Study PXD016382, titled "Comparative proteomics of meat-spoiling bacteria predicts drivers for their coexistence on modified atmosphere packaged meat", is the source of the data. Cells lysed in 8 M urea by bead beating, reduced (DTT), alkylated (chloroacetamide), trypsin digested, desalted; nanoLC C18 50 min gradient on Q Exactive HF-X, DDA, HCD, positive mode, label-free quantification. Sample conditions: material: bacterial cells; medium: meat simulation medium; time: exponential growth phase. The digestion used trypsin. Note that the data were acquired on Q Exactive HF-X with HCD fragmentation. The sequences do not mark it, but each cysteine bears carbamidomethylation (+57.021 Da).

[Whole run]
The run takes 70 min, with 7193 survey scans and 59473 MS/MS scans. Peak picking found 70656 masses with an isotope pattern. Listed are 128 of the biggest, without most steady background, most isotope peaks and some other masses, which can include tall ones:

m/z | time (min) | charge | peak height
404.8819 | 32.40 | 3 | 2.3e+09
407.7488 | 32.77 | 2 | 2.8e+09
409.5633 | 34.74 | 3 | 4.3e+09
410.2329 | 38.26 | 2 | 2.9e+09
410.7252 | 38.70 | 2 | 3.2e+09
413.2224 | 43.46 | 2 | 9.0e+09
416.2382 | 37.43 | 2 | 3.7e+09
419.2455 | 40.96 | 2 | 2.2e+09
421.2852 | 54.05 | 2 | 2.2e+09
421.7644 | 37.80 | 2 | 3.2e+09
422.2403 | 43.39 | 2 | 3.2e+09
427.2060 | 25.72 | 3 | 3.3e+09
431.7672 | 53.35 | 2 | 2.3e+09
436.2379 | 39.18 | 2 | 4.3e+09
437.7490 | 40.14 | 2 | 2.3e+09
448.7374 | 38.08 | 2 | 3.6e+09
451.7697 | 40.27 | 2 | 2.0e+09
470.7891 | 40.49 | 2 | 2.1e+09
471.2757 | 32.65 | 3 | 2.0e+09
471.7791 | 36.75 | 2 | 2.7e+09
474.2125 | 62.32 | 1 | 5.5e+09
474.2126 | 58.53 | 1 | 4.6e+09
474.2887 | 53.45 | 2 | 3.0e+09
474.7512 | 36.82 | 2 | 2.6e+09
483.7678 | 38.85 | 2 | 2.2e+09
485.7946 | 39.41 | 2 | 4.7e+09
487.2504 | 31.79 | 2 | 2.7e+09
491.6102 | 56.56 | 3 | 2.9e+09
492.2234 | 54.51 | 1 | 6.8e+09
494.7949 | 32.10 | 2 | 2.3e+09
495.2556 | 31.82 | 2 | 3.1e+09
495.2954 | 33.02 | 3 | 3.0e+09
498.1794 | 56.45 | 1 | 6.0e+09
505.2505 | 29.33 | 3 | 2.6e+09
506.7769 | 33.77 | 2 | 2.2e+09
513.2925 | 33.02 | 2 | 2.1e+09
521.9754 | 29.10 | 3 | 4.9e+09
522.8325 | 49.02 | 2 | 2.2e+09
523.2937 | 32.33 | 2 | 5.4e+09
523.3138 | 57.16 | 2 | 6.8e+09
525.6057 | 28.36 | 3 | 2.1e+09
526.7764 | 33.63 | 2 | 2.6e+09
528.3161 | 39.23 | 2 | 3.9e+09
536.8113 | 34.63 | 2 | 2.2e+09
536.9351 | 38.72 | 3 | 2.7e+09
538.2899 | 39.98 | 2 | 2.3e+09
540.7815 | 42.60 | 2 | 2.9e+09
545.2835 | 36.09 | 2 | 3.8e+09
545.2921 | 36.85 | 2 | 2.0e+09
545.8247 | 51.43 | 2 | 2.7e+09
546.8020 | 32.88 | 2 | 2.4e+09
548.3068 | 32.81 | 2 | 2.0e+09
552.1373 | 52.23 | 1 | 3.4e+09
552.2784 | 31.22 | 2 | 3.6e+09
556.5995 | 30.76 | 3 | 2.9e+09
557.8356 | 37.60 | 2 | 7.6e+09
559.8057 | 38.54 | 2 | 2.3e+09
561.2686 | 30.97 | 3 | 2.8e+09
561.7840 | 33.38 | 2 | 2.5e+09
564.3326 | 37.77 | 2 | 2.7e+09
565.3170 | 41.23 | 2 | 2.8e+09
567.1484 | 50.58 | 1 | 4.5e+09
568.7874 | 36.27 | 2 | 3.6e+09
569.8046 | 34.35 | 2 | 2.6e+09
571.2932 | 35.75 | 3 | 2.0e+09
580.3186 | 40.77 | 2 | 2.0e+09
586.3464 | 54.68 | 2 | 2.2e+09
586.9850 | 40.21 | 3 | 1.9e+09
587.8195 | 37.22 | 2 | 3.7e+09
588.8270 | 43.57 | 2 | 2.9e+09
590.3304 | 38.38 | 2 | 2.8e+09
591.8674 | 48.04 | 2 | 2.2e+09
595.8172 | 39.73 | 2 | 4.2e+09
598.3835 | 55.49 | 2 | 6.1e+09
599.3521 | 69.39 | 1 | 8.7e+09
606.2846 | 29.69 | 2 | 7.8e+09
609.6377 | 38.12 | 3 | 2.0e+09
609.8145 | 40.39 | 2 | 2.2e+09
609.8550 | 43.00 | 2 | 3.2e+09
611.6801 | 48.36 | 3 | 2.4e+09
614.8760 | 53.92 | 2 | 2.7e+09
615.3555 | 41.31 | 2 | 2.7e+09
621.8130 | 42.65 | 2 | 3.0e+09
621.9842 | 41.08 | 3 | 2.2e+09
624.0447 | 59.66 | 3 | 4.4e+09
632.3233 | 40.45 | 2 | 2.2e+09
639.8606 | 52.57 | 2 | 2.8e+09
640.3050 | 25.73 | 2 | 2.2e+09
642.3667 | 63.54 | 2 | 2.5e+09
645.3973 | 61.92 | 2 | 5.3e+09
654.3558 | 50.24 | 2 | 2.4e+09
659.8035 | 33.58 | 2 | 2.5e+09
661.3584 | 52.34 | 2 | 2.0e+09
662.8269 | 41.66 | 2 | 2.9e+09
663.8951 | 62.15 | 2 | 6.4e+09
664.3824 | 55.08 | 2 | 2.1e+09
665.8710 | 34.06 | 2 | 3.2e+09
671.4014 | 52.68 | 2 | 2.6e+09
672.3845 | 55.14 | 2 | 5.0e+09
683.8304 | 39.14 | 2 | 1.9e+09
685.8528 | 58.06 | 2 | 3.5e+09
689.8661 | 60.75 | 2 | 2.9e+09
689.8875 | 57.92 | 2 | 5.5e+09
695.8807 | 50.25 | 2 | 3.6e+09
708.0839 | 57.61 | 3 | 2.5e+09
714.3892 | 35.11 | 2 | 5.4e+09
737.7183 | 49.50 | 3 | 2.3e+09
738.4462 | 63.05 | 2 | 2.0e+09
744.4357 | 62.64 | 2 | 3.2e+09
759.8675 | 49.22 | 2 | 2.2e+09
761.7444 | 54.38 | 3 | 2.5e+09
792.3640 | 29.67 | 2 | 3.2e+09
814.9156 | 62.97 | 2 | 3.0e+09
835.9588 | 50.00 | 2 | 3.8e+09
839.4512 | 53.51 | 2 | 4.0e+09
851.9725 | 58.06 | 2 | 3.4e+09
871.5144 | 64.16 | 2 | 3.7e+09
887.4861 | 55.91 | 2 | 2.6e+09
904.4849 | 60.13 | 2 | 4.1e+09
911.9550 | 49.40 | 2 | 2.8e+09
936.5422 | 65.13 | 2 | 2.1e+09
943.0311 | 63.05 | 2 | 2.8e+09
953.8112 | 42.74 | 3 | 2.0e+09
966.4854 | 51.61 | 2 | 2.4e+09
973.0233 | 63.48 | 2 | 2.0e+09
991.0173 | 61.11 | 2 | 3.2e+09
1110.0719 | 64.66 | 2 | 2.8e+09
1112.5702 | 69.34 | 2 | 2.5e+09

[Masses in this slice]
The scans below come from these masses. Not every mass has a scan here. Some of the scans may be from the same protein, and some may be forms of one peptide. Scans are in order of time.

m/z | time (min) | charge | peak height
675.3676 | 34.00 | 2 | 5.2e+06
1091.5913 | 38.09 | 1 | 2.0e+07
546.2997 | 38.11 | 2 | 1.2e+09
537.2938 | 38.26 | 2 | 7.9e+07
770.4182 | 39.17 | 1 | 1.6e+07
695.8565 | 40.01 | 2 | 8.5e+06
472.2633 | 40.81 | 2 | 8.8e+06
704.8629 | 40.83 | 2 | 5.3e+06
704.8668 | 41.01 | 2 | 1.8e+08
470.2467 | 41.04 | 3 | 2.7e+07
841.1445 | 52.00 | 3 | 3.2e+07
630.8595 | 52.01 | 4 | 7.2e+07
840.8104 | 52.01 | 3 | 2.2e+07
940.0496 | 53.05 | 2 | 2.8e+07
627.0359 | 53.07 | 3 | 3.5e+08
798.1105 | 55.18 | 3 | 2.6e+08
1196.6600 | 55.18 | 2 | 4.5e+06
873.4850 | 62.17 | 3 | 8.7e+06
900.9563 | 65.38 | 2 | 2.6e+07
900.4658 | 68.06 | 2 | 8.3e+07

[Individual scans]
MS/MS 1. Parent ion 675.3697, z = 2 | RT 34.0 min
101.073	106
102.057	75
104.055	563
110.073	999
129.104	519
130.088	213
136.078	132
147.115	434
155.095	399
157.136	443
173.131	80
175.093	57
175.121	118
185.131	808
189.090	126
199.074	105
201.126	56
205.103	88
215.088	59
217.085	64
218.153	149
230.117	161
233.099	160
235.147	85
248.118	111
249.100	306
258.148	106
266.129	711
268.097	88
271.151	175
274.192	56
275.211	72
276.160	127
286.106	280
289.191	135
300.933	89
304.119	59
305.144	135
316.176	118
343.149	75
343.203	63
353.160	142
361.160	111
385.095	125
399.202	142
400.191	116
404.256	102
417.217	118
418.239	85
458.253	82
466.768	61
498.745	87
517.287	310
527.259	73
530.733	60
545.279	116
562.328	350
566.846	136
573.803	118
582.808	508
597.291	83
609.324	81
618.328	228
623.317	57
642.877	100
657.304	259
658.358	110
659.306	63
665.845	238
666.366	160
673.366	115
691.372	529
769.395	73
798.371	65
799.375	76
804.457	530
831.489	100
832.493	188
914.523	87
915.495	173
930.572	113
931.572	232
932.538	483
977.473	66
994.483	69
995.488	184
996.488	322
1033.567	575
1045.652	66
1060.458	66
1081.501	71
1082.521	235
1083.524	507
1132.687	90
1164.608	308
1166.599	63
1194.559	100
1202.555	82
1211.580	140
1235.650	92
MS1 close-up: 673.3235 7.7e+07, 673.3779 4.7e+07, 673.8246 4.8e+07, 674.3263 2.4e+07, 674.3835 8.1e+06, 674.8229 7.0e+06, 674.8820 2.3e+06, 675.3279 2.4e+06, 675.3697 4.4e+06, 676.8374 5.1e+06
Best match: LAMTQIEGTKEK with an M+1 precursor - very strong
From: Pyruvate kinase (pyk, A0A2R8A0K1)
Peak assignments: 147.115 is y1, 276.160 is y2, 404.256 is y3, 562.328 is y5, 691.372 is y6, 804.457 is y7, 466.768 is y8(2+), 1033.567 is y9, 517.287 is y9(2+), 1164.608 is y10, 582.808 is y10(2+), 1235.650 is y11, 618.328 is y11(2+), 185.131 is b2, 316.176 is b3, 545.279 is b5, 129.104 is y1-H2O, 130.088 is y1-NH3, 258.148 is y2-H2O, 673.366 is y6-H2O, 915.495 is y8-NH3, 458.253 is y8-NH3(2+), 573.803 is y10-H2O(2+), 609.324 is y11-H2O(2+), 769.395 is b7-H2O, 157.136 is a2, 343.149 is MTQ-H2O internal, 343.203 is TQI internal, 361.160 is MTQ internal, 101.073 is imm. Q, 102.057 is imm. E, 104.055 is imm. M

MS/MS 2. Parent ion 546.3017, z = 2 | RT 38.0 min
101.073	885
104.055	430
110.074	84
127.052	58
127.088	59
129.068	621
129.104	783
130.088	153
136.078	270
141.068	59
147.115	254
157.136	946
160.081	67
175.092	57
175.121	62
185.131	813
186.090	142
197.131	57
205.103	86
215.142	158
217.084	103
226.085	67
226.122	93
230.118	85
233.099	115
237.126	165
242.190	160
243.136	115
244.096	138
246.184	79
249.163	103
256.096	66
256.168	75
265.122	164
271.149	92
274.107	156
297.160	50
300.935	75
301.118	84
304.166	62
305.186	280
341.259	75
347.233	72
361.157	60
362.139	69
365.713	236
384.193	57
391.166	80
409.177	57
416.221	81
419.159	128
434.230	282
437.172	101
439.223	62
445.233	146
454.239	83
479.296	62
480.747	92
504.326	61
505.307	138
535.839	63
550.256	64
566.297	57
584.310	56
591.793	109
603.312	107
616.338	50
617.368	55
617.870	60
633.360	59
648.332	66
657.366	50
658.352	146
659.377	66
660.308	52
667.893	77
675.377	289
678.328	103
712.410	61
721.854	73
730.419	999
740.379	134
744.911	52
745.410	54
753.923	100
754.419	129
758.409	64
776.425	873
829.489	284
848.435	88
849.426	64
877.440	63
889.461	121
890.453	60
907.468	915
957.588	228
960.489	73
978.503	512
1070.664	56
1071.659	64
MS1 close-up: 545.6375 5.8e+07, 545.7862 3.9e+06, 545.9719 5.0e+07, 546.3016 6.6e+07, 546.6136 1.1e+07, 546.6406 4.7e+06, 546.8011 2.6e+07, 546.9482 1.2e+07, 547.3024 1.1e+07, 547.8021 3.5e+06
Best match: LAMTQIEGTK - very strong
From: Pyruvate kinase (pyk, A0A2R8A0K1)
Peak assignments: 147.115 is y1, 305.186 is y3, 434.230 is y4, 675.377 is y6, 776.425 is y7, 907.468 is y8, 454.239 is y8(2+), 978.503 is y9, 185.131 is b2, 129.104 is y1-H2O, 130.088 is y1-NH3, 416.221 is y4-H2O, 657.366 is y6-H2O, 658.352 is y6-NH3, 758.409 is y7-H2O, 889.461 is y8-H2O, 445.233 is y8-H2O(2+), 960.489 is y9-H2O, 480.747 is y9-H2O(2+), 157.136 is a2, 361.157 is MTQ internal, 101.073 is imm. Q, 104.055 is imm. M
Likely also present: GAGDTYIKVPQGTTVK, charge 3, m/z 545.64; its peaks: 129.068 is b2, 186.090 is b3, 246.184 is y2, 301.118 is b4, 347.233 is y3, 505.307 is y5, 730.419 is y7, 829.489 is y8, 957.588 is y9, 1070.664 is y10

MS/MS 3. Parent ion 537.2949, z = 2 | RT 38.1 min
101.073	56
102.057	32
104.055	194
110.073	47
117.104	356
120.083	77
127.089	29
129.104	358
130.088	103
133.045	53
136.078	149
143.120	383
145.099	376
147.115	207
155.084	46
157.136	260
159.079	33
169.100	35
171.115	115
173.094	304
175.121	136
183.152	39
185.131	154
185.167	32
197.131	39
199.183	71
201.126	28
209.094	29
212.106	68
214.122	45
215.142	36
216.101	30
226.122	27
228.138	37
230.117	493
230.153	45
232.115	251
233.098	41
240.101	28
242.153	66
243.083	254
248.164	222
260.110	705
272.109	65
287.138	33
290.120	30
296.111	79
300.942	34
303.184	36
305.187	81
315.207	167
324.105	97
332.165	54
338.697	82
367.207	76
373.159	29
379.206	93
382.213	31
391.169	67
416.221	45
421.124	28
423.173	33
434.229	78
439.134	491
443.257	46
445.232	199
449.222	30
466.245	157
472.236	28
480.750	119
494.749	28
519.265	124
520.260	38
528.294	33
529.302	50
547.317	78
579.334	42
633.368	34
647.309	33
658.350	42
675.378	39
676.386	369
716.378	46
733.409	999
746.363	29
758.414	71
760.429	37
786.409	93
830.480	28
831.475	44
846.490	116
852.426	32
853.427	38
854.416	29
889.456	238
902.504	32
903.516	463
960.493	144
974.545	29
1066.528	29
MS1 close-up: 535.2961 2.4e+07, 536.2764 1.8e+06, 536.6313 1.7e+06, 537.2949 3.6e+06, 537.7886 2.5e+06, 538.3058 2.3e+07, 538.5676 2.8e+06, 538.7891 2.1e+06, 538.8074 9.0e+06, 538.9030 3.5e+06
Relative to scan 2, the neutral mass is about 18.01 Da lighter. Recurring here: scan 2's b2, y1, y3, y4 and y6. Shifted by that mass, divided by the ion's charge: scan 2's y7 to 758.414, y8 to 889.456, y8(2+) to 445.232, y9 to 960.493.
Best match: LAMT[Dehydrated]QIEGTK - strong
From: Pyruvate kinase (pyk, A0A2R8A0K1)
Peak assignments: 147.115 is y1, 248.164 is y2, 305.187 is y3, 434.229 is y4, 547.317 is y5, 675.378 is y6, 758.414 is y7, 889.456 is y8, 445.232 is y8(2+), 960.493 is y9, 480.750 is y9(2+), 185.131 is b2, 129.104 is y1-H2O, 130.088 is y1-NH3, 230.153 is y2-H2O, 416.221 is y4-H2O, 529.302 is y5-H2O, 658.350 is y6-NH3, 472.236 is y9-NH3(2+), 157.136 is a2, 101.073 is imm. Q, 102.057 is imm. E, 104.055 is imm. M

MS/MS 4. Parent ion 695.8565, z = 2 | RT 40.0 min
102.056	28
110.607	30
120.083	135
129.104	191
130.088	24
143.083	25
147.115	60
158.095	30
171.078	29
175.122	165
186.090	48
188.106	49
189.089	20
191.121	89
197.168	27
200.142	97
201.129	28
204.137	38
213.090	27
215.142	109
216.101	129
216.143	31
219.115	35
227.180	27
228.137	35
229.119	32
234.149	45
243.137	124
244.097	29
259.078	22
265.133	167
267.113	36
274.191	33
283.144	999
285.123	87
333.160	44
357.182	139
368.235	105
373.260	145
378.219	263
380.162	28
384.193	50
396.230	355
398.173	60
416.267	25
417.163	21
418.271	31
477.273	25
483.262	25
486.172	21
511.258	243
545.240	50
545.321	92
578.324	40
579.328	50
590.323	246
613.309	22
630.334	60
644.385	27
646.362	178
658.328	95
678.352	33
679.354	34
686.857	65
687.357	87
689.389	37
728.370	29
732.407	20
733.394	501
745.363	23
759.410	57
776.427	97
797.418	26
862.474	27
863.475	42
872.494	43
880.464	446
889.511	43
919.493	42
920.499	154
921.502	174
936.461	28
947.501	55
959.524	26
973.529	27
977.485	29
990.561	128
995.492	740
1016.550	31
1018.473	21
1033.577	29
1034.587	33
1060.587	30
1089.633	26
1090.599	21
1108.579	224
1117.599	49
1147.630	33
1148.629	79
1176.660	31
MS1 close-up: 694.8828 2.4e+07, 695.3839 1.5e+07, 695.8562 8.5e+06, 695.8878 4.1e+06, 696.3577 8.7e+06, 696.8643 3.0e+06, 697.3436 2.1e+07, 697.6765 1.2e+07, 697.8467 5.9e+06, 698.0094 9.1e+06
Best match: D[Dehydrated]GKIDFSTGDVVR - strong
From: Pyruvate kinase (pyk, A0A2R8A0K1)
Peak assignments: 175.122 is y1, 274.191 is y2, 373.260 is y3, 646.362 is y6, 733.394 is y7, 880.464 is y8, 995.492 is y9, 1108.579 is y10, 283.144 is b3, 396.230 is b4, 511.258 is b5, 658.328 is b6, 745.363 is b7, 158.095 is y1-NH3, 977.485 is y9-H2O, 265.133 is b3-H2O, 378.219 is b4-H2O, 368.235 is a4, 483.262 is a5, 630.334 is a6, 686.857 is precursor-H2O(2+), 171.078 is ST-H2O internal, 189.089 is ST internal, 229.119 is ID internal, 120.083 is imm. F, 687.357 is precursor-H2O(2+) isotope

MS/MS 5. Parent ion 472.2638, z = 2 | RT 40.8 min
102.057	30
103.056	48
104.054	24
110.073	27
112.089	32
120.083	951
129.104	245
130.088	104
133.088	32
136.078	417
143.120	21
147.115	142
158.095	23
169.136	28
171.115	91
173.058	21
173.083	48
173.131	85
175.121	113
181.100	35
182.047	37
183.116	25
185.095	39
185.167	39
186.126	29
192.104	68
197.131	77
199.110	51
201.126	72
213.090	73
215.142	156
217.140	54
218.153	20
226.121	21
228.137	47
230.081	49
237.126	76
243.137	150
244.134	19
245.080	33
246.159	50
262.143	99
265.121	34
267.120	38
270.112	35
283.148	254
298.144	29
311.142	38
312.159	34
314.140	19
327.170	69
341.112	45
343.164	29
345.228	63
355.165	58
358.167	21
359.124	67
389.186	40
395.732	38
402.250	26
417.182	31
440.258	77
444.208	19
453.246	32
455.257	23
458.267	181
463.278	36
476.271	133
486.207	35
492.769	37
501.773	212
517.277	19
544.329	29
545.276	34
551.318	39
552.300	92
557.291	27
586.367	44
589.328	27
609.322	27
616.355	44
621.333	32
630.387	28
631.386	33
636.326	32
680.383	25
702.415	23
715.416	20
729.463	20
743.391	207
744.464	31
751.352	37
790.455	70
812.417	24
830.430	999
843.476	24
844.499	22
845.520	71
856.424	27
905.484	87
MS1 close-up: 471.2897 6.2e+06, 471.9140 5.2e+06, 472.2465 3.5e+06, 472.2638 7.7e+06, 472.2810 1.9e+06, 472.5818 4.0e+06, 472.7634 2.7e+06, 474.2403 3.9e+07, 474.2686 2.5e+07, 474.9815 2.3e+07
Best match: ISD[Dehydrated]GLMVAR - strong
From: Pyruvate kinase (pyk, A0A2R8A0K1)
Peak assignments: 175.121 is y1, 246.159 is y2, 345.228 is y3, 476.271 is y4, 743.391 is y7, 830.430 is y8, 201.126 is b2, 298.144 is b3, 355.165 is b4, 158.095 is y1-NH3, 812.417 is y8-H2O, 183.116 is b2-H2O, 173.131 is a2, 327.170 is a4, 104.054 is imm. M, 112.089 is imm. R-NH3

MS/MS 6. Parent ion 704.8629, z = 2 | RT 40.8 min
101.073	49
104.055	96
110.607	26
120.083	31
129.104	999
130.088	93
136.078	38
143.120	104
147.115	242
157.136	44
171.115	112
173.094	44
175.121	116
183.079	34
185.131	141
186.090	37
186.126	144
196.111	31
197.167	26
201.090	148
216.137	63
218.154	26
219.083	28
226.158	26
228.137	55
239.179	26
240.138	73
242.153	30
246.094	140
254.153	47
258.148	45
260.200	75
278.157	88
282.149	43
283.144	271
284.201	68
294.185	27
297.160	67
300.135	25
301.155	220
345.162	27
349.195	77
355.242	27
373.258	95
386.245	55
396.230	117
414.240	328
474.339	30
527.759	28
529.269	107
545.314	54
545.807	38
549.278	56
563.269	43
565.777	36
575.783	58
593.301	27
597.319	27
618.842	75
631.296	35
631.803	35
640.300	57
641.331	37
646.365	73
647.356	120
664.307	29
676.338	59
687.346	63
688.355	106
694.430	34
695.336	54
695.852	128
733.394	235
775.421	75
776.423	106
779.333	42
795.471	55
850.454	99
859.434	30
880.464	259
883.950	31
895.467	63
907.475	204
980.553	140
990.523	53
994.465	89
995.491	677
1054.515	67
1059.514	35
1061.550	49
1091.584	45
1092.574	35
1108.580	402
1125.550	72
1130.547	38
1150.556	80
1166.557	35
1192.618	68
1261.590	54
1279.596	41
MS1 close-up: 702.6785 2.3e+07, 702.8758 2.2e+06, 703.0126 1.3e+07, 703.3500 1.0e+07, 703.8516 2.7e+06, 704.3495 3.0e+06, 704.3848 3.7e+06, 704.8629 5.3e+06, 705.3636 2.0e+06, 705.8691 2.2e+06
Against scan 4, the neutral mass is about 18.01 Da heavier. The peaks in common include scan 4's y1, y3, y6, y7, y8, y9 and y10. Moved by the same mass: scan 4's b3 to 301.155, b4 to 414.240, b5 to 529.269, b6 to 676.338.
Best match: DGKIDFSTGDVVR - strong
From: Pyruvate kinase (pyk, A0A2R8A0K1)
Peak assignments: 175.121 is y1, 373.258 is y3, 545.314 is y5, 646.365 is y6, 733.394 is y7, 880.464 is y8, 995.491 is y9, 1108.580 is y10, 618.842 is y11(2+), 647.356 is y12(2+), 301.155 is b3, 414.240 is b4, 529.269 is b5, 676.338 is b6, 283.144 is b3-H2O, 396.230 is b4-H2O, 386.245 is a4, 120.083 is imm. F

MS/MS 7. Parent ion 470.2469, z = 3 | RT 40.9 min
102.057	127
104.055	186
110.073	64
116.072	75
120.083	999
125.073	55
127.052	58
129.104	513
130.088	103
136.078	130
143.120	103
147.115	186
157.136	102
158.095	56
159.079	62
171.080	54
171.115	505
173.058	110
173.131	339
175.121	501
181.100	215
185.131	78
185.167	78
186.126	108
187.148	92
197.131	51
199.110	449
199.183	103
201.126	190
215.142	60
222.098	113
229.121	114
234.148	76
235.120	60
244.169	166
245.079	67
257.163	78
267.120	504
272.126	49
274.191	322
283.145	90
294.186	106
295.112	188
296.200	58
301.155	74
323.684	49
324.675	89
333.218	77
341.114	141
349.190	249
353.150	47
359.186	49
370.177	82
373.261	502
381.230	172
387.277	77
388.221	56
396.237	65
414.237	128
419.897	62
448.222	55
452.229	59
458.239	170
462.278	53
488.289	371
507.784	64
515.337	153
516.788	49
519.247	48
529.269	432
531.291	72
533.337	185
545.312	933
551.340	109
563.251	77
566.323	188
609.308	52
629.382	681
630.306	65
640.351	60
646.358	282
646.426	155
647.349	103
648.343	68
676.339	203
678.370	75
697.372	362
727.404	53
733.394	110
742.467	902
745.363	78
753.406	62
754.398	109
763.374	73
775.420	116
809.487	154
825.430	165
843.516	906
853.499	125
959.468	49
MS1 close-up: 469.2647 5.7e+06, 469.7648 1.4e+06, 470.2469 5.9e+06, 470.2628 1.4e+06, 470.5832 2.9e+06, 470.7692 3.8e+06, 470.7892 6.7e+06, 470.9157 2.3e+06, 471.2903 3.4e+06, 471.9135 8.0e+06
The same neutral mass as scan 6, in a different charge state and at about the same time. Recurring here: scan 6's b5, b6, y1, y3, y5, y6, y7 and y12(2+).
Best match: DGKIDFSTGDVVR - very strong
From: Pyruvate kinase (pyk, A0A2R8A0K1)
Peak assignments: 175.121 is y1, 274.191 is y2, 373.261 is y3, 488.289 is y4, 545.312 is y5, 646.358 is y6, 323.684 is y6(2+), 733.394 is y7, 647.349 is y12(2+), 173.058 is b2, 301.155 is b3, 414.237 is b4, 529.269 is b5, 676.339 is b6, 763.374 is b7, 158.095 is y1-NH3, 257.163 is y2-NH3, 283.145 is b3-H2O, 199.110 is b4-NH3(2+), 745.363 is b7-H2O, 648.343 is a6, 272.126 is GDV internal, 120.083 is imm. F
Likely also present: PTINQLVR, charge 2, m/z 470.79; its peaks: 387.277 is y3, 515.337 is y4, 629.382 is y5, 742.467 is y6, 843.516 is y7

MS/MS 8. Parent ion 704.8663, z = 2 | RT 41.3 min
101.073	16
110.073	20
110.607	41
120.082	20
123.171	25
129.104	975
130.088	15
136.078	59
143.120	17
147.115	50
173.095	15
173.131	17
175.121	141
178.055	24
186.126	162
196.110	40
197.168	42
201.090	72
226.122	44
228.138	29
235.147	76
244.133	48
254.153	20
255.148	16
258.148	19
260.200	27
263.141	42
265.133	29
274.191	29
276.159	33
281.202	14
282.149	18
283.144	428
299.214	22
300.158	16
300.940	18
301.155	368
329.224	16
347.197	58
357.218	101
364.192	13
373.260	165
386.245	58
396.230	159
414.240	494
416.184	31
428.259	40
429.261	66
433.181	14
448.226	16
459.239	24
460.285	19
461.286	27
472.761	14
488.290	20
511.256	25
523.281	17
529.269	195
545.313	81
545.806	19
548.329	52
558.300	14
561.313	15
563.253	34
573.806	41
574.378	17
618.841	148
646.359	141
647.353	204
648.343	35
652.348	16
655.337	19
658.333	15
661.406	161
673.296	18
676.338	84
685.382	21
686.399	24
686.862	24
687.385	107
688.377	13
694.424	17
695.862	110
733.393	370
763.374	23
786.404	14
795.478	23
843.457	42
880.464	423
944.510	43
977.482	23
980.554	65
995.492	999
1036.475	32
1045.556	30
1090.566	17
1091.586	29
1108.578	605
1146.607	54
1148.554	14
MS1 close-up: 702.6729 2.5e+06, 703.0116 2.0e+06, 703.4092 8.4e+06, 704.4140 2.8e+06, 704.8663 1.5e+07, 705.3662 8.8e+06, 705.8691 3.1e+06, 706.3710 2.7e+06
Same neutral mass as scan 7, at another charge and at about the same time. Recurring here: that scan's y1, y2, y3, y4, y5, y6, y7 and y12(2+).
Best match: DGKIDFSTGDVVR - very strong
From: Pyruvate kinase (pyk, A0A2R8A0K1)
Peak assignments: 175.121 is y1, 274.191 is y2, 373.260 is y3, 488.290 is y4, 545.313 is y5, 646.359 is y6, 733.393 is y7, 880.464 is y8, 995.492 is y9, 1108.578 is y10, 618.841 is y11(2+), 647.353 is y12(2+), 301.155 is b3, 414.240 is b4, 529.269 is b5, 676.338 is b6, 763.374 is b7, 1036.475 is b10, 977.482 is y9-H2O, 1090.566 is y10-H2O, 283.144 is b3-H2O, 396.230 is b4-H2O, 511.256 is b5-H2O, 658.333 is b6-H2O, 386.245 is a4, 648.343 is a6, 695.862 is precursor-H2O(2+), 186.126 is GK internal, 299.214 is GKI internal, 357.218 is KID internal, 120.082 is imm. F

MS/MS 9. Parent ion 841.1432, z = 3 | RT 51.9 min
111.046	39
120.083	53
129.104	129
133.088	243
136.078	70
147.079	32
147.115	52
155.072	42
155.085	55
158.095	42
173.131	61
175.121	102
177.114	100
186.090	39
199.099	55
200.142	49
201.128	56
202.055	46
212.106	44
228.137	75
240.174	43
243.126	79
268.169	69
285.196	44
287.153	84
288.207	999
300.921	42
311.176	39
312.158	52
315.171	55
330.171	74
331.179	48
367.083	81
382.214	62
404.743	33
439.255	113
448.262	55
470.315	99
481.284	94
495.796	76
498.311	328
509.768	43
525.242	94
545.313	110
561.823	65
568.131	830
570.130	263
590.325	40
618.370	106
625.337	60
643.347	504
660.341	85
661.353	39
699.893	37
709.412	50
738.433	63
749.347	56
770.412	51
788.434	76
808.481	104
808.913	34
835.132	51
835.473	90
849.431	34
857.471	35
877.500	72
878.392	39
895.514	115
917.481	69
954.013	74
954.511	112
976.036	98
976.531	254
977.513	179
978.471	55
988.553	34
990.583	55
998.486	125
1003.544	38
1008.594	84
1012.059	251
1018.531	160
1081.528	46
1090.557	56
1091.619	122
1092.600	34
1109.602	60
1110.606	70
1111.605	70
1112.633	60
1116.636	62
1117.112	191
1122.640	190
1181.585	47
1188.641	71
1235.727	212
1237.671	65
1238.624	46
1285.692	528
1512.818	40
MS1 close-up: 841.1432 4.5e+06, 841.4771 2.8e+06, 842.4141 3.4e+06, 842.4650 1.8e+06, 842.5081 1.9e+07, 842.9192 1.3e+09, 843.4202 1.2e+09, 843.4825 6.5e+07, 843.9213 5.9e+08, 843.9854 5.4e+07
Best match: KGVNVPNVSINLPGITEKDAADIR with an M+1 precursor - very strong
From: Pyruvate kinase (pyk, A0A2R8A0K1)
Peak assignments: 175.121 is y1, 288.207 is y2, 545.313 is y5, 660.341 is y6, 788.434 is y7, 917.481 is y8, 1018.531 is y9, 509.768 is y9(2+), 1188.641 is y11, 1285.692 is y12, 643.347 is y12(2+), 699.893 is y13(2+), 1512.818 is y14, 1012.059 is y19(2+), 285.196 is b3, 498.311 is b5, 709.412 is b7, 808.481 is b8, 404.743 is b8(2+), 895.514 is b9, 448.262 is b9(2+), 1008.594 is b10, 1122.640 is b11, 561.823 is b11(2+), 1235.727 is b12, 618.370 is b12(2+), 988.553 is b19(2+), 1117.112 is b22(2+), 158.095 is y1-NH3, 1003.544 is y19-NH3(2+), 1109.602 is y21-H2O(2+), 268.169 is b3-NH3, 382.214 is b4-NH3, 481.284 is b5-NH3, 877.500 is b9-H2O, 439.255 is b9-H2O(2+), 990.583 is b10-H2O, 495.796 is b10-H2O(2+), 470.315 is a5, 835.132 is precursor-NH3(3+), 155.085 is PG internal, 173.131 is SI-CO internal, 200.142 is IN-CO internal, 201.128 is SI internal, 212.106 is PN internal, 228.137 is IN internal, 311.176 is NVP internal, 315.171 is SIN internal, 625.337 is PNVSIN internal, 835.473 is precursor-NH3(3+) isotope

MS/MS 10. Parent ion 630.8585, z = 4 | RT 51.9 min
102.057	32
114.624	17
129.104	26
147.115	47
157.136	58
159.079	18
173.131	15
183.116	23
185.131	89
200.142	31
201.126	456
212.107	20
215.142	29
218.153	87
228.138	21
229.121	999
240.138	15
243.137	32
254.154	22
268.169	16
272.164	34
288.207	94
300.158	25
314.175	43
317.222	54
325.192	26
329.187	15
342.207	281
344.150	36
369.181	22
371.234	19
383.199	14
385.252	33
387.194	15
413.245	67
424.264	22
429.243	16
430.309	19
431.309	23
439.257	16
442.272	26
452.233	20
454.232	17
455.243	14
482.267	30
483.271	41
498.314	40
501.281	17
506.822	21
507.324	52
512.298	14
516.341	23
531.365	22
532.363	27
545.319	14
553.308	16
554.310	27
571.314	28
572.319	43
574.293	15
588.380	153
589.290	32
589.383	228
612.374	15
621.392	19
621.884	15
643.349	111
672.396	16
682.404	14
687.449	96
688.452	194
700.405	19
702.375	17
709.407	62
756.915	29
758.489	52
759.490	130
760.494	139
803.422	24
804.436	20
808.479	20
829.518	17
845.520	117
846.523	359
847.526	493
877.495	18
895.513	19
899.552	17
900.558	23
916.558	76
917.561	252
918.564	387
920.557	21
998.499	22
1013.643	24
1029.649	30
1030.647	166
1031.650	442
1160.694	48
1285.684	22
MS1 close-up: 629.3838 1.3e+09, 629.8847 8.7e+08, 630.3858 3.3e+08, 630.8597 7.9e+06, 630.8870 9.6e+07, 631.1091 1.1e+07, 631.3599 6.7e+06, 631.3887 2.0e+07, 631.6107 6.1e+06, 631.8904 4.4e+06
Best match: KGVNVPNVSINLPGITEKDAADIR - strong
From: Pyruvate kinase (pyk, A0A2R8A0K1)
Peak assignments: 288.207 is y2, 1285.684 is y12, 643.349 is y12(2+), 756.915 is y14(2+), 498.314 is b5, 709.407 is b7, 808.479 is b8, 895.513 is b9, 268.169 is b3-NH3, 877.495 is b9-H2O, 439.257 is b9-H2O(2+), 553.308 is b11-NH3(2+), 102.057 is imm. E
Likely also present: VELASAVGTLVAK, charge 2, m/z 629.38; its peaks: 147.115 is y1, 218.153 is y2, 229.121 is b2, 317.222 is y3, 342.207 is b3, 413.245 is b4, 430.309 is y4, 571.314 is b6, 588.380 is y6, 687.449 is y7, 758.489 is y8, 845.520 is y9, 916.558 is y10, 1029.649 is y11

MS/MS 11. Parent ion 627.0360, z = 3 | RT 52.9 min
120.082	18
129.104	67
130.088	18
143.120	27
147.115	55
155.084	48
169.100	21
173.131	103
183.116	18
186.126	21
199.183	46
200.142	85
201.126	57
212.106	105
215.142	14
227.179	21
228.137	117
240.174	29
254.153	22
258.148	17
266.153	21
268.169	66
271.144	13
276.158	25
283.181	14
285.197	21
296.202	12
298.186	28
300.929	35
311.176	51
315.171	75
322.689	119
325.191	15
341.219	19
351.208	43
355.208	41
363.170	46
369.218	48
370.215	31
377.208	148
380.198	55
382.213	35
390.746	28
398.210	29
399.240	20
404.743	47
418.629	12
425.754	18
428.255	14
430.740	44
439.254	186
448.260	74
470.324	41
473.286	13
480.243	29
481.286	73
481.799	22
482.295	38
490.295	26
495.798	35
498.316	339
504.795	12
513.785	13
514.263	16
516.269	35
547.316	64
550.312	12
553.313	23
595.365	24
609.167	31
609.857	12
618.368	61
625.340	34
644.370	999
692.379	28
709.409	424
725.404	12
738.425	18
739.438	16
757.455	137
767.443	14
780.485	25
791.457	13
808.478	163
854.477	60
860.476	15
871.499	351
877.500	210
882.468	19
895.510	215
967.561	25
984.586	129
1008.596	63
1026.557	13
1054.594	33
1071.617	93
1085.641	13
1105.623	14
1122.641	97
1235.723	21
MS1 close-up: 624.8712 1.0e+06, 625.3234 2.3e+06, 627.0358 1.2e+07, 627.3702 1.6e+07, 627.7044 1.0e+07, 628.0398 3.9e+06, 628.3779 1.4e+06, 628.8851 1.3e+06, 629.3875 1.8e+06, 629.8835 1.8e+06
Relative to scan 10, the neutral mass is about 641.32 Da lighter. Shared peaks include scan 10's b7, b8 and b9. Moved by the same mass, divided by the ion's charge: that scan's y12 to 644.370 (y6 here), y12(2+) to 322.689 (y6(2+) here).
Best match: KGVNVPNVSINLPGITEK - very strong
From: Pyruvate kinase (pyk, A0A2R8A0K1)
Peak assignments: 147.115 is y1, 276.158 is y2, 377.208 is y3, 490.295 is y4, 547.316 is y5, 644.370 is y6, 322.689 is y6(2+), 757.455 is y7, 871.499 is y8, 984.586 is y9, 1071.617 is y10, 186.126 is b2, 285.197 is b3, 399.240 is b4, 595.365 is b6, 298.186 is b6(2+), 709.409 is b7, 355.208 is b7(2+), 808.478 is b8, 404.743 is b8(2+), 895.510 is b9, 448.260 is b9(2+), 1008.596 is b10, 1122.641 is b11, 1235.723 is b12, 618.368 is b12(2+), 129.104 is y1-H2O, 130.088 is y1-NH3, 258.148 is y2-H2O, 739.438 is y7-H2O, 854.477 is y8-NH3, 967.561 is y9-NH3, 1054.594 is y10-NH3, 169.100 is b2-NH3, 268.169 is b3-NH3, 382.213 is b4-NH3, 481.286 is b5-NH3, 692.379 is b7-NH3, 791.457 is b8-NH3, 877.500 is b9-H2O, 439.254 is b9-H2O(2+), 495.798 is b10-H2O(2+), 1105.623 is b11-NH3, 553.313 is b11-NH3(2+), 609.857 is b12-NH3(2+), 780.485 is a8, 155.084 is PG internal, 173.131 is SI-CO internal, 183.116 is SI-H2O internal, 200.142 is IN-CO internal, 201.126 is SI internal, 212.106 is PN internal, 215.142 is IT internal, 228.137 is IN internal, 271.144 is GVN internal, 311.176 is NVP internal, 315.171 is SIN internal, 325.191 is NLP internal, 369.218 is PGIT internal, 370.215 is GVNV internal, 398.210 is PNVS internal, 428.255 is SINL internal, 625.340 is PNVSIN internal

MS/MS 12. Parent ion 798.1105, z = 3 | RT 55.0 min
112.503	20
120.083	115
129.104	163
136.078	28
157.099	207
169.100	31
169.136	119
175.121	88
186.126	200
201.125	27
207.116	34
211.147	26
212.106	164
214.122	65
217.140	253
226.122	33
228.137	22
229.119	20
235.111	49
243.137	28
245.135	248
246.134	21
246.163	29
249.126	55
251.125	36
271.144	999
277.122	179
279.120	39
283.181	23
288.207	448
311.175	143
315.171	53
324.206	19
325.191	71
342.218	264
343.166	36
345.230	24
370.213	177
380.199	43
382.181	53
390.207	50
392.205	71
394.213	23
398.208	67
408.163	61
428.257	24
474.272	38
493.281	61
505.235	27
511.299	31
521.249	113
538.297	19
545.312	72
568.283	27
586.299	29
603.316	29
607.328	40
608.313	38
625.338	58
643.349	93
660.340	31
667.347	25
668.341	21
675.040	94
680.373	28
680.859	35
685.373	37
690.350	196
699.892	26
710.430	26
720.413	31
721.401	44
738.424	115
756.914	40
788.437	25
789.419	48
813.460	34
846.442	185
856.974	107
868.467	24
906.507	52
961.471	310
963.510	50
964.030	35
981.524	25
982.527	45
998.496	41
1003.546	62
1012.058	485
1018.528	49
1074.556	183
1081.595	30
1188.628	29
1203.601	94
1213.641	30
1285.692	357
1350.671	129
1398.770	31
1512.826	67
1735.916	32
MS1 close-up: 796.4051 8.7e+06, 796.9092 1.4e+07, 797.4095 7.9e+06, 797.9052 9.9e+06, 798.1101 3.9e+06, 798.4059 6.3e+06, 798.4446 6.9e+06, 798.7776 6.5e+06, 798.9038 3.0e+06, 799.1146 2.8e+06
Relative to scan 10, the neutral mass is about 128.10 Da lighter. Shared peaks include scan 10's y2, y12, y12(2+) and y14(2+). Moved by the same mass: that scan's b5 to 370.213 (b4 here).
Best match: GVNVPNVSINLPGITEKDAADIR - very strong
From: Pyruvate kinase (pyk, A0A2R8A0K1)
Peak assignments: 175.121 is y1, 288.207 is y2, 474.272 is y4, 545.312 is y5, 660.340 is y6, 788.437 is y7, 1018.528 is y9, 1188.628 is y11, 1285.692 is y12, 643.349 is y12(2+), 1398.770 is y13, 699.892 is y13(2+), 1512.826 is y14, 756.914 is y14(2+), 813.460 is y15(2+), 856.974 is y16(2+), 906.507 is y17(2+), 1012.058 is y19(2+), 157.099 is b2, 271.144 is b3, 370.213 is b4, 1003.546 is y19-NH3(2+), 129.104 is a2, 342.218 is a4, 186.126 is VN-CO internal, 201.125 is SI internal, 211.147 is LP internal, 212.106 is PN internal, 214.122 is VN internal, 228.137 is IN internal, 229.119 is DI internal, 311.175 is NVP internal, 315.171 is SIN internal, 325.191 is NLP internal, 398.208 is PNVS internal, 428.257 is SINL internal, 625.338 is PNVSIN internal
Likely also present: IMFEIDGVSEEVAR, charge 2, m/z 797.90; its peaks: 245.135 is b2, 345.230 is y3, 392.205 is b3, 521.249 is b4, 603.316 is y5, 690.350 is y6, 789.419 is y7, 846.442 is y8, 961.471 is y9, 1074.556 is y10, 1203.601 is y11, 1350.671 is y12

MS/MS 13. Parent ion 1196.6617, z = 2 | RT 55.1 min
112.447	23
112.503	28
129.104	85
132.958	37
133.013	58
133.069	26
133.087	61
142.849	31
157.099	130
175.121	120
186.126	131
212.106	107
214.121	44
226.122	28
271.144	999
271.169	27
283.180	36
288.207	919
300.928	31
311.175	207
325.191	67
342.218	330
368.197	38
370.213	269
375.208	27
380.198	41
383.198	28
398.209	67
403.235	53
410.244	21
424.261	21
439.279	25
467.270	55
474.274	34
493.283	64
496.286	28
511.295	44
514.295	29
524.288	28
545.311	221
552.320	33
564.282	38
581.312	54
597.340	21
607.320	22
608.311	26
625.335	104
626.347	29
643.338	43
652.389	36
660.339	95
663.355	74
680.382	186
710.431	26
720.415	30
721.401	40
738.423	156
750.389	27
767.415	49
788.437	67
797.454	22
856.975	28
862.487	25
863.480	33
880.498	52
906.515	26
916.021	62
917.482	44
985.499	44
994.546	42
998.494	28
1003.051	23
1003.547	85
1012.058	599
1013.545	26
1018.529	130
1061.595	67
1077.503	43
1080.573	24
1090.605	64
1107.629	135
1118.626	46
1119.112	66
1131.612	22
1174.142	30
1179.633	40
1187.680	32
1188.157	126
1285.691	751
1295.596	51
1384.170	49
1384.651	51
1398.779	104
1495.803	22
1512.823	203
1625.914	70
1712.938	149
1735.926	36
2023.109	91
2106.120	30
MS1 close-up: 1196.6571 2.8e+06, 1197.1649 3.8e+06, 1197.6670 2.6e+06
The same neutral mass as scan 12, at another charge and at about the same time. The peaks in common include scan 12's y7, y9, y12, y13, y14, y16(2+), y17(2+) and y19(2+).
Best match: GVNVPNVSINLPGITEKDAADIR - very strong
From: Pyruvate kinase (pyk, A0A2R8A0K1)
Peak assignments: 175.121 is y1, 288.207 is y2, 403.235 is y3, 474.274 is y4, 545.311 is y5, 660.339 is y6, 788.437 is y7, 917.482 is y8, 1018.529 is y9, 1131.612 is y10, 1285.691 is y12, 1398.779 is y13, 1512.823 is y14, 1625.914 is y15, 1712.938 is y16, 856.975 is y16(2+), 906.515 is y17(2+), 2023.109 is y19, 1012.058 is y19(2+), 1061.595 is y20(2+), 157.099 is b2, 271.144 is b3, 370.213 is b4, 467.270 is b5, 581.312 is b6, 680.382 is b7, 767.415 is b8, 880.498 is b9, 994.546 is b10, 1107.629 is b11, 1495.803 is y14-NH3, 1003.051 is y19-H2O(2+), 1003.547 is y19-NH3(2+), 564.282 is b6-NH3, 663.355 is b7-NH3, 750.389 is b8-NH3, 862.487 is b9-H2O, 863.480 is b9-NH3, 1090.605 is b11-NH3, 129.104 is a2, 342.218 is a4, 652.389 is a7, 1188.157 is precursor-NH3(2+), 186.126 is VN-CO internal, 212.106 is PN internal, 214.121 is VN internal, 311.175 is NVP internal, 325.191 is NLP internal, 398.209 is PNVS internal, 410.244 is VNVP internal, 511.295 is PNVSI internal, 625.335 is PNVSIN internal

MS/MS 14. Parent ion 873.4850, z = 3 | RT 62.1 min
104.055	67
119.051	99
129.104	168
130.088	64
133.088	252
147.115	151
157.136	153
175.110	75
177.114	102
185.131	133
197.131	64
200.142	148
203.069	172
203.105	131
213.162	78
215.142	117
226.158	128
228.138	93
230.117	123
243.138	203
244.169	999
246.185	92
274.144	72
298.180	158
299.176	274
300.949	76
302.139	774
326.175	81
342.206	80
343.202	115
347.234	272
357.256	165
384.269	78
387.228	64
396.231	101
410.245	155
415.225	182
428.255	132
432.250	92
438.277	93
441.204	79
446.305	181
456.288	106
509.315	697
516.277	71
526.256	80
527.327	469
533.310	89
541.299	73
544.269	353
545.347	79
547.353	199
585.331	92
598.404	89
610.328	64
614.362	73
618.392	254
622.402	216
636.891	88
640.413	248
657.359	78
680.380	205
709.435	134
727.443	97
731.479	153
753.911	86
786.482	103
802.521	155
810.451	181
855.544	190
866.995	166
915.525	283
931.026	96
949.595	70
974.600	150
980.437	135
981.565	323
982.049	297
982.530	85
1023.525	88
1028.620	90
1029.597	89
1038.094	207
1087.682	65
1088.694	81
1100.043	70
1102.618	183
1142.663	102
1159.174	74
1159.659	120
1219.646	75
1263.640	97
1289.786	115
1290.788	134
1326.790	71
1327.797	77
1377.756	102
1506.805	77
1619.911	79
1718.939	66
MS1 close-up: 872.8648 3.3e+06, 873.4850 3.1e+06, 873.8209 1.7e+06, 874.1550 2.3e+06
Best match: SDVLEITQILEENNATHIQIIPK - very strong
From: Pyruvate kinase (pyk, A0A2R8A0K1)
Peak assignments: 147.115 is y1, 244.169 is y2, 357.256 is y3, 598.404 is y5, 949.595 is y8, 1377.756 is y12, 1506.805 is y13, 753.911 is y13(2+), 1619.911 is y14, 810.451 is y14(2+), 866.995 is y15(2+), 931.026 is y16(2+), 1038.094 is y18(2+), 1102.618 is y19(2+), 203.069 is b2, 302.139 is b3, 415.225 is b4, 544.269 is b5, 657.359 is b6, 129.104 is y1-H2O, 130.088 is y1-NH3, 226.158 is y2-H2O, 680.380 is y12-H2O(2+), 526.256 is b5-H2O, 982.530 is b9-NH3, 274.144 is a3, 387.228 is a4, 516.277 is a5, 342.206 is VLE internal, 343.202 is ITQ internal, 456.288 is ITQI internal

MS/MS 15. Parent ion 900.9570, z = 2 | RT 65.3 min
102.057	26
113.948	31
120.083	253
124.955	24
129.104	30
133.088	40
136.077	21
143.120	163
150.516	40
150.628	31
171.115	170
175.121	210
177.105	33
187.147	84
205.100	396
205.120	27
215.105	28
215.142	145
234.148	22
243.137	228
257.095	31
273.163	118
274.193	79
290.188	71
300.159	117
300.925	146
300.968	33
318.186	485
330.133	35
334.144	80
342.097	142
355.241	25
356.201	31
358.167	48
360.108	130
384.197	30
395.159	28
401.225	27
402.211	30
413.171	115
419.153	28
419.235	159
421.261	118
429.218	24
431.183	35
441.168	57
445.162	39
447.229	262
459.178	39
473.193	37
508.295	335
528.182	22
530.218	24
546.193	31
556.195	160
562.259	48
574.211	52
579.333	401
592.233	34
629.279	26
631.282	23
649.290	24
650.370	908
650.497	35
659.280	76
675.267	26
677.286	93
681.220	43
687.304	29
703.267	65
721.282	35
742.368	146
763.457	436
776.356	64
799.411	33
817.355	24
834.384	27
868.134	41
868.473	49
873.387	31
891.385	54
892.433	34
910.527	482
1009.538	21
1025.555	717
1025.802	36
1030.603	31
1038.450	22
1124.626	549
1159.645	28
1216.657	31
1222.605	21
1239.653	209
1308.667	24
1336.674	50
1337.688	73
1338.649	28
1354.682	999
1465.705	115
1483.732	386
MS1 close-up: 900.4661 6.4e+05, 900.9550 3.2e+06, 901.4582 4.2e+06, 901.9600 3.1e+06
Best match: FGIEN[Deamidated]DVDFIAASFVR - very strong
From: Pyruvate kinase (pyk, A0A2R8A0K1)
Peak assignments: 175.121 is y1, 274.193 is y2, 421.261 is y3, 508.295 is y4, 579.333 is y5, 650.370 is y6, 763.457 is y7, 910.527 is y8, 1025.555 is y9, 1124.626 is y10, 1239.653 is y11, 1354.682 is y12, 1483.732 is y13, 742.368 is y13(2+), 205.100 is b2, 318.186 is b3, 447.229 is b4, 562.259 is b5, 677.286 is b6, 776.356 is b7, 891.385 is b8, 1038.450 is b9, 1336.674 is y12-H2O, 1465.705 is y13-H2O, 429.218 is b4-H2O, 659.280 is b6-H2O, 177.105 is a2, 290.188 is a3, 419.235 is a4, 649.290 is a6, 143.120 is GI-CO internal, 171.115 is GI internal, 215.105 is DV internal, 215.142 is IE-CO internal, 243.137 is IE internal, 300.159 is GIE internal, 330.133 is N[Deamidated]DV internal, 342.097 is EN[Deamidated]D-H2O internal, 358.167 is IEN[Deamidated] internal, 360.108 is EN[Deamidated]D internal, 445.162 is N[Deamidated]DVD internal, 459.178 is EN[Deamidated]DV internal, 473.193 is IEN[Deamidated]D internal, 102.057 is imm. E, 120.083 is imm. F, 1337.688 is y12-H2O isotope

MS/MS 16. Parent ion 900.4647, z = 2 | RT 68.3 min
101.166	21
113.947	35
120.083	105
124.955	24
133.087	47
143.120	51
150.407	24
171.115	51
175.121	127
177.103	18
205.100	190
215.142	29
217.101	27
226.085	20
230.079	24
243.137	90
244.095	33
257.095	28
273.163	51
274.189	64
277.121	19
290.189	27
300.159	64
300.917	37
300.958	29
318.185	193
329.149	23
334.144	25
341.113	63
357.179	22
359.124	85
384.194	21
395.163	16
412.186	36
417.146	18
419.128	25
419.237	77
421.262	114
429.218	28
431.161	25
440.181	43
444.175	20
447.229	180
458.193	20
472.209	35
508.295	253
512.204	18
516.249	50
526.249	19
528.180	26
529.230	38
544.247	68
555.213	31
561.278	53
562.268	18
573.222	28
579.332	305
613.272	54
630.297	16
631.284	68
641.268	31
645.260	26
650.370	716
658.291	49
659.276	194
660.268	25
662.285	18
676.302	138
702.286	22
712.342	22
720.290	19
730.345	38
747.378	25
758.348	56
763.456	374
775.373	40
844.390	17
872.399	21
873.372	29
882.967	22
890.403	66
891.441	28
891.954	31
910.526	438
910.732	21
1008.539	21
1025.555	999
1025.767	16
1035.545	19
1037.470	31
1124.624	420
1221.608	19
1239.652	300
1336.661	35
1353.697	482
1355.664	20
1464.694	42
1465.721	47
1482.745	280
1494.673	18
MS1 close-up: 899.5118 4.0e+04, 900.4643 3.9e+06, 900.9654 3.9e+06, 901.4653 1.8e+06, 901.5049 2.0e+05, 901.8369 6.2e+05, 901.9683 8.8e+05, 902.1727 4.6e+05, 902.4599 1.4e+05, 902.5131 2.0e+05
Compared with scan 15, this peptide measures about 0.98 Da lighter. Shared peaks include that scan's y4, y5, y6, y7, y8, y9, y10 and y11. Moved by the same mass: that scan's b5 to 561.278, b6 to 676.302, b7 to 775.373, b8 to 890.403, b9 to 1037.470.
Best match: FGIENDVDFIAASFVR - very strong
From: Pyruvate kinase (pyk, A0A2R8A0K1)
Peak assignments: 175.121 is y1, 274.189 is y2, 421.262 is y3, 508.295 is y4, 579.332 is y5, 650.370 is y6, 763.456 is y7, 910.526 is y8, 1025.555 is y9, 1124.624 is y10, 1239.652 is y11, 1353.697 is y12, 1482.745 is y13, 205.100 is b2, 318.185 is b3, 447.229 is b4, 561.278 is b5, 676.302 is b6, 775.373 is b7, 890.403 is b8, 1037.470 is b9, 1336.661 is y12-NH3, 1465.721 is y13-NH3, 429.218 is b4-H2O, 544.247 is b5-NH3, 658.291 is b6-H2O, 659.276 is b6-NH3, 758.348 is b7-NH3, 873.372 is b8-NH3, 177.103 is a2, 290.189 is a3, 419.237 is a4, 747.378 is a7, 891.954 is precursor-NH3(2+), 143.120 is GI-CO internal, 171.115 is GI internal, 215.142 is IE-CO internal, 226.085 is EN-H2O internal, 230.079 is ND internal, 243.137 is IE internal, 244.095 is EN internal, 300.159 is GIE internal, 329.149 is NDV internal, 341.113 is END-H2O internal, 357.179 is IEN internal, 359.124 is END internal, 444.175 is NDVD internal, 458.193 is ENDV internal, 472.209 is IEND internal, 120.083 is imm. F

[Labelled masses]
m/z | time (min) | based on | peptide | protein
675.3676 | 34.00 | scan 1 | LAMTQIEGTKEK with an M+1 precursor | pyk
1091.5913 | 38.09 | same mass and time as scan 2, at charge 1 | LAMTQIEGTK | pyk
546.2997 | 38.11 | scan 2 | LAMTQIEGTK | pyk
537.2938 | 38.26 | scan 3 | LAMT[Dehydrated]QIEGTK | pyk
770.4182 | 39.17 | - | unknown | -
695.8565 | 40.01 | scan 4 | D[Dehydrated]GKIDFSTGDVVR | pyk
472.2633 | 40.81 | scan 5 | ISD[Dehydrated]GLMVAR | pyk
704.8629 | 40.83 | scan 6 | DGKIDFSTGDVVR | pyk
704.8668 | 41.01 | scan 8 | DGKIDFSTGDVVR | pyk
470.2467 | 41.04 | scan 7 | DGKIDFSTGDVVR | pyk
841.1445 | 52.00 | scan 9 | KGVNVPNVSINLPGITEKDAADIR with an M+1 precursor | pyk
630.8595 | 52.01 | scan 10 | KGVNVPNVSINLPGITEKDAADIR | pyk
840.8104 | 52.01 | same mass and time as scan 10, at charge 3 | KGVNVPNVSINLPGITEKDAADIR | pyk
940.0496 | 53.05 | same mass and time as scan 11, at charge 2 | KGVNVPNVSINLPGITEK | pyk
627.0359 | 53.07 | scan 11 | KGVNVPNVSINLPGITEK | pyk
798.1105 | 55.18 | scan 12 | GVNVPNVSINLPGITEKDAADIR | pyk
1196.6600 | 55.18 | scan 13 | GVNVPNVSINLPGITEKDAADIR | pyk
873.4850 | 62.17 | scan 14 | SDVLEITQILEENNATHIQIIPK | pyk
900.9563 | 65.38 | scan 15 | FGIEN[Deamidated]DVDFIAASFVR | pyk
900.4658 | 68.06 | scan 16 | FGIENDVDFIAASFVR | pyk

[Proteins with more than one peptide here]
- Scans 1, 2, 3, 4, 5, 6, 7, 8, 9, 10, 11, 12, 13, 14, 15 and 16: 9 peptides of Pyruvate kinase (pyk, A0A2R8A0K1). These scans cover residues 79-103, 156-195, 198-220 and 236-244 of its 585 residues.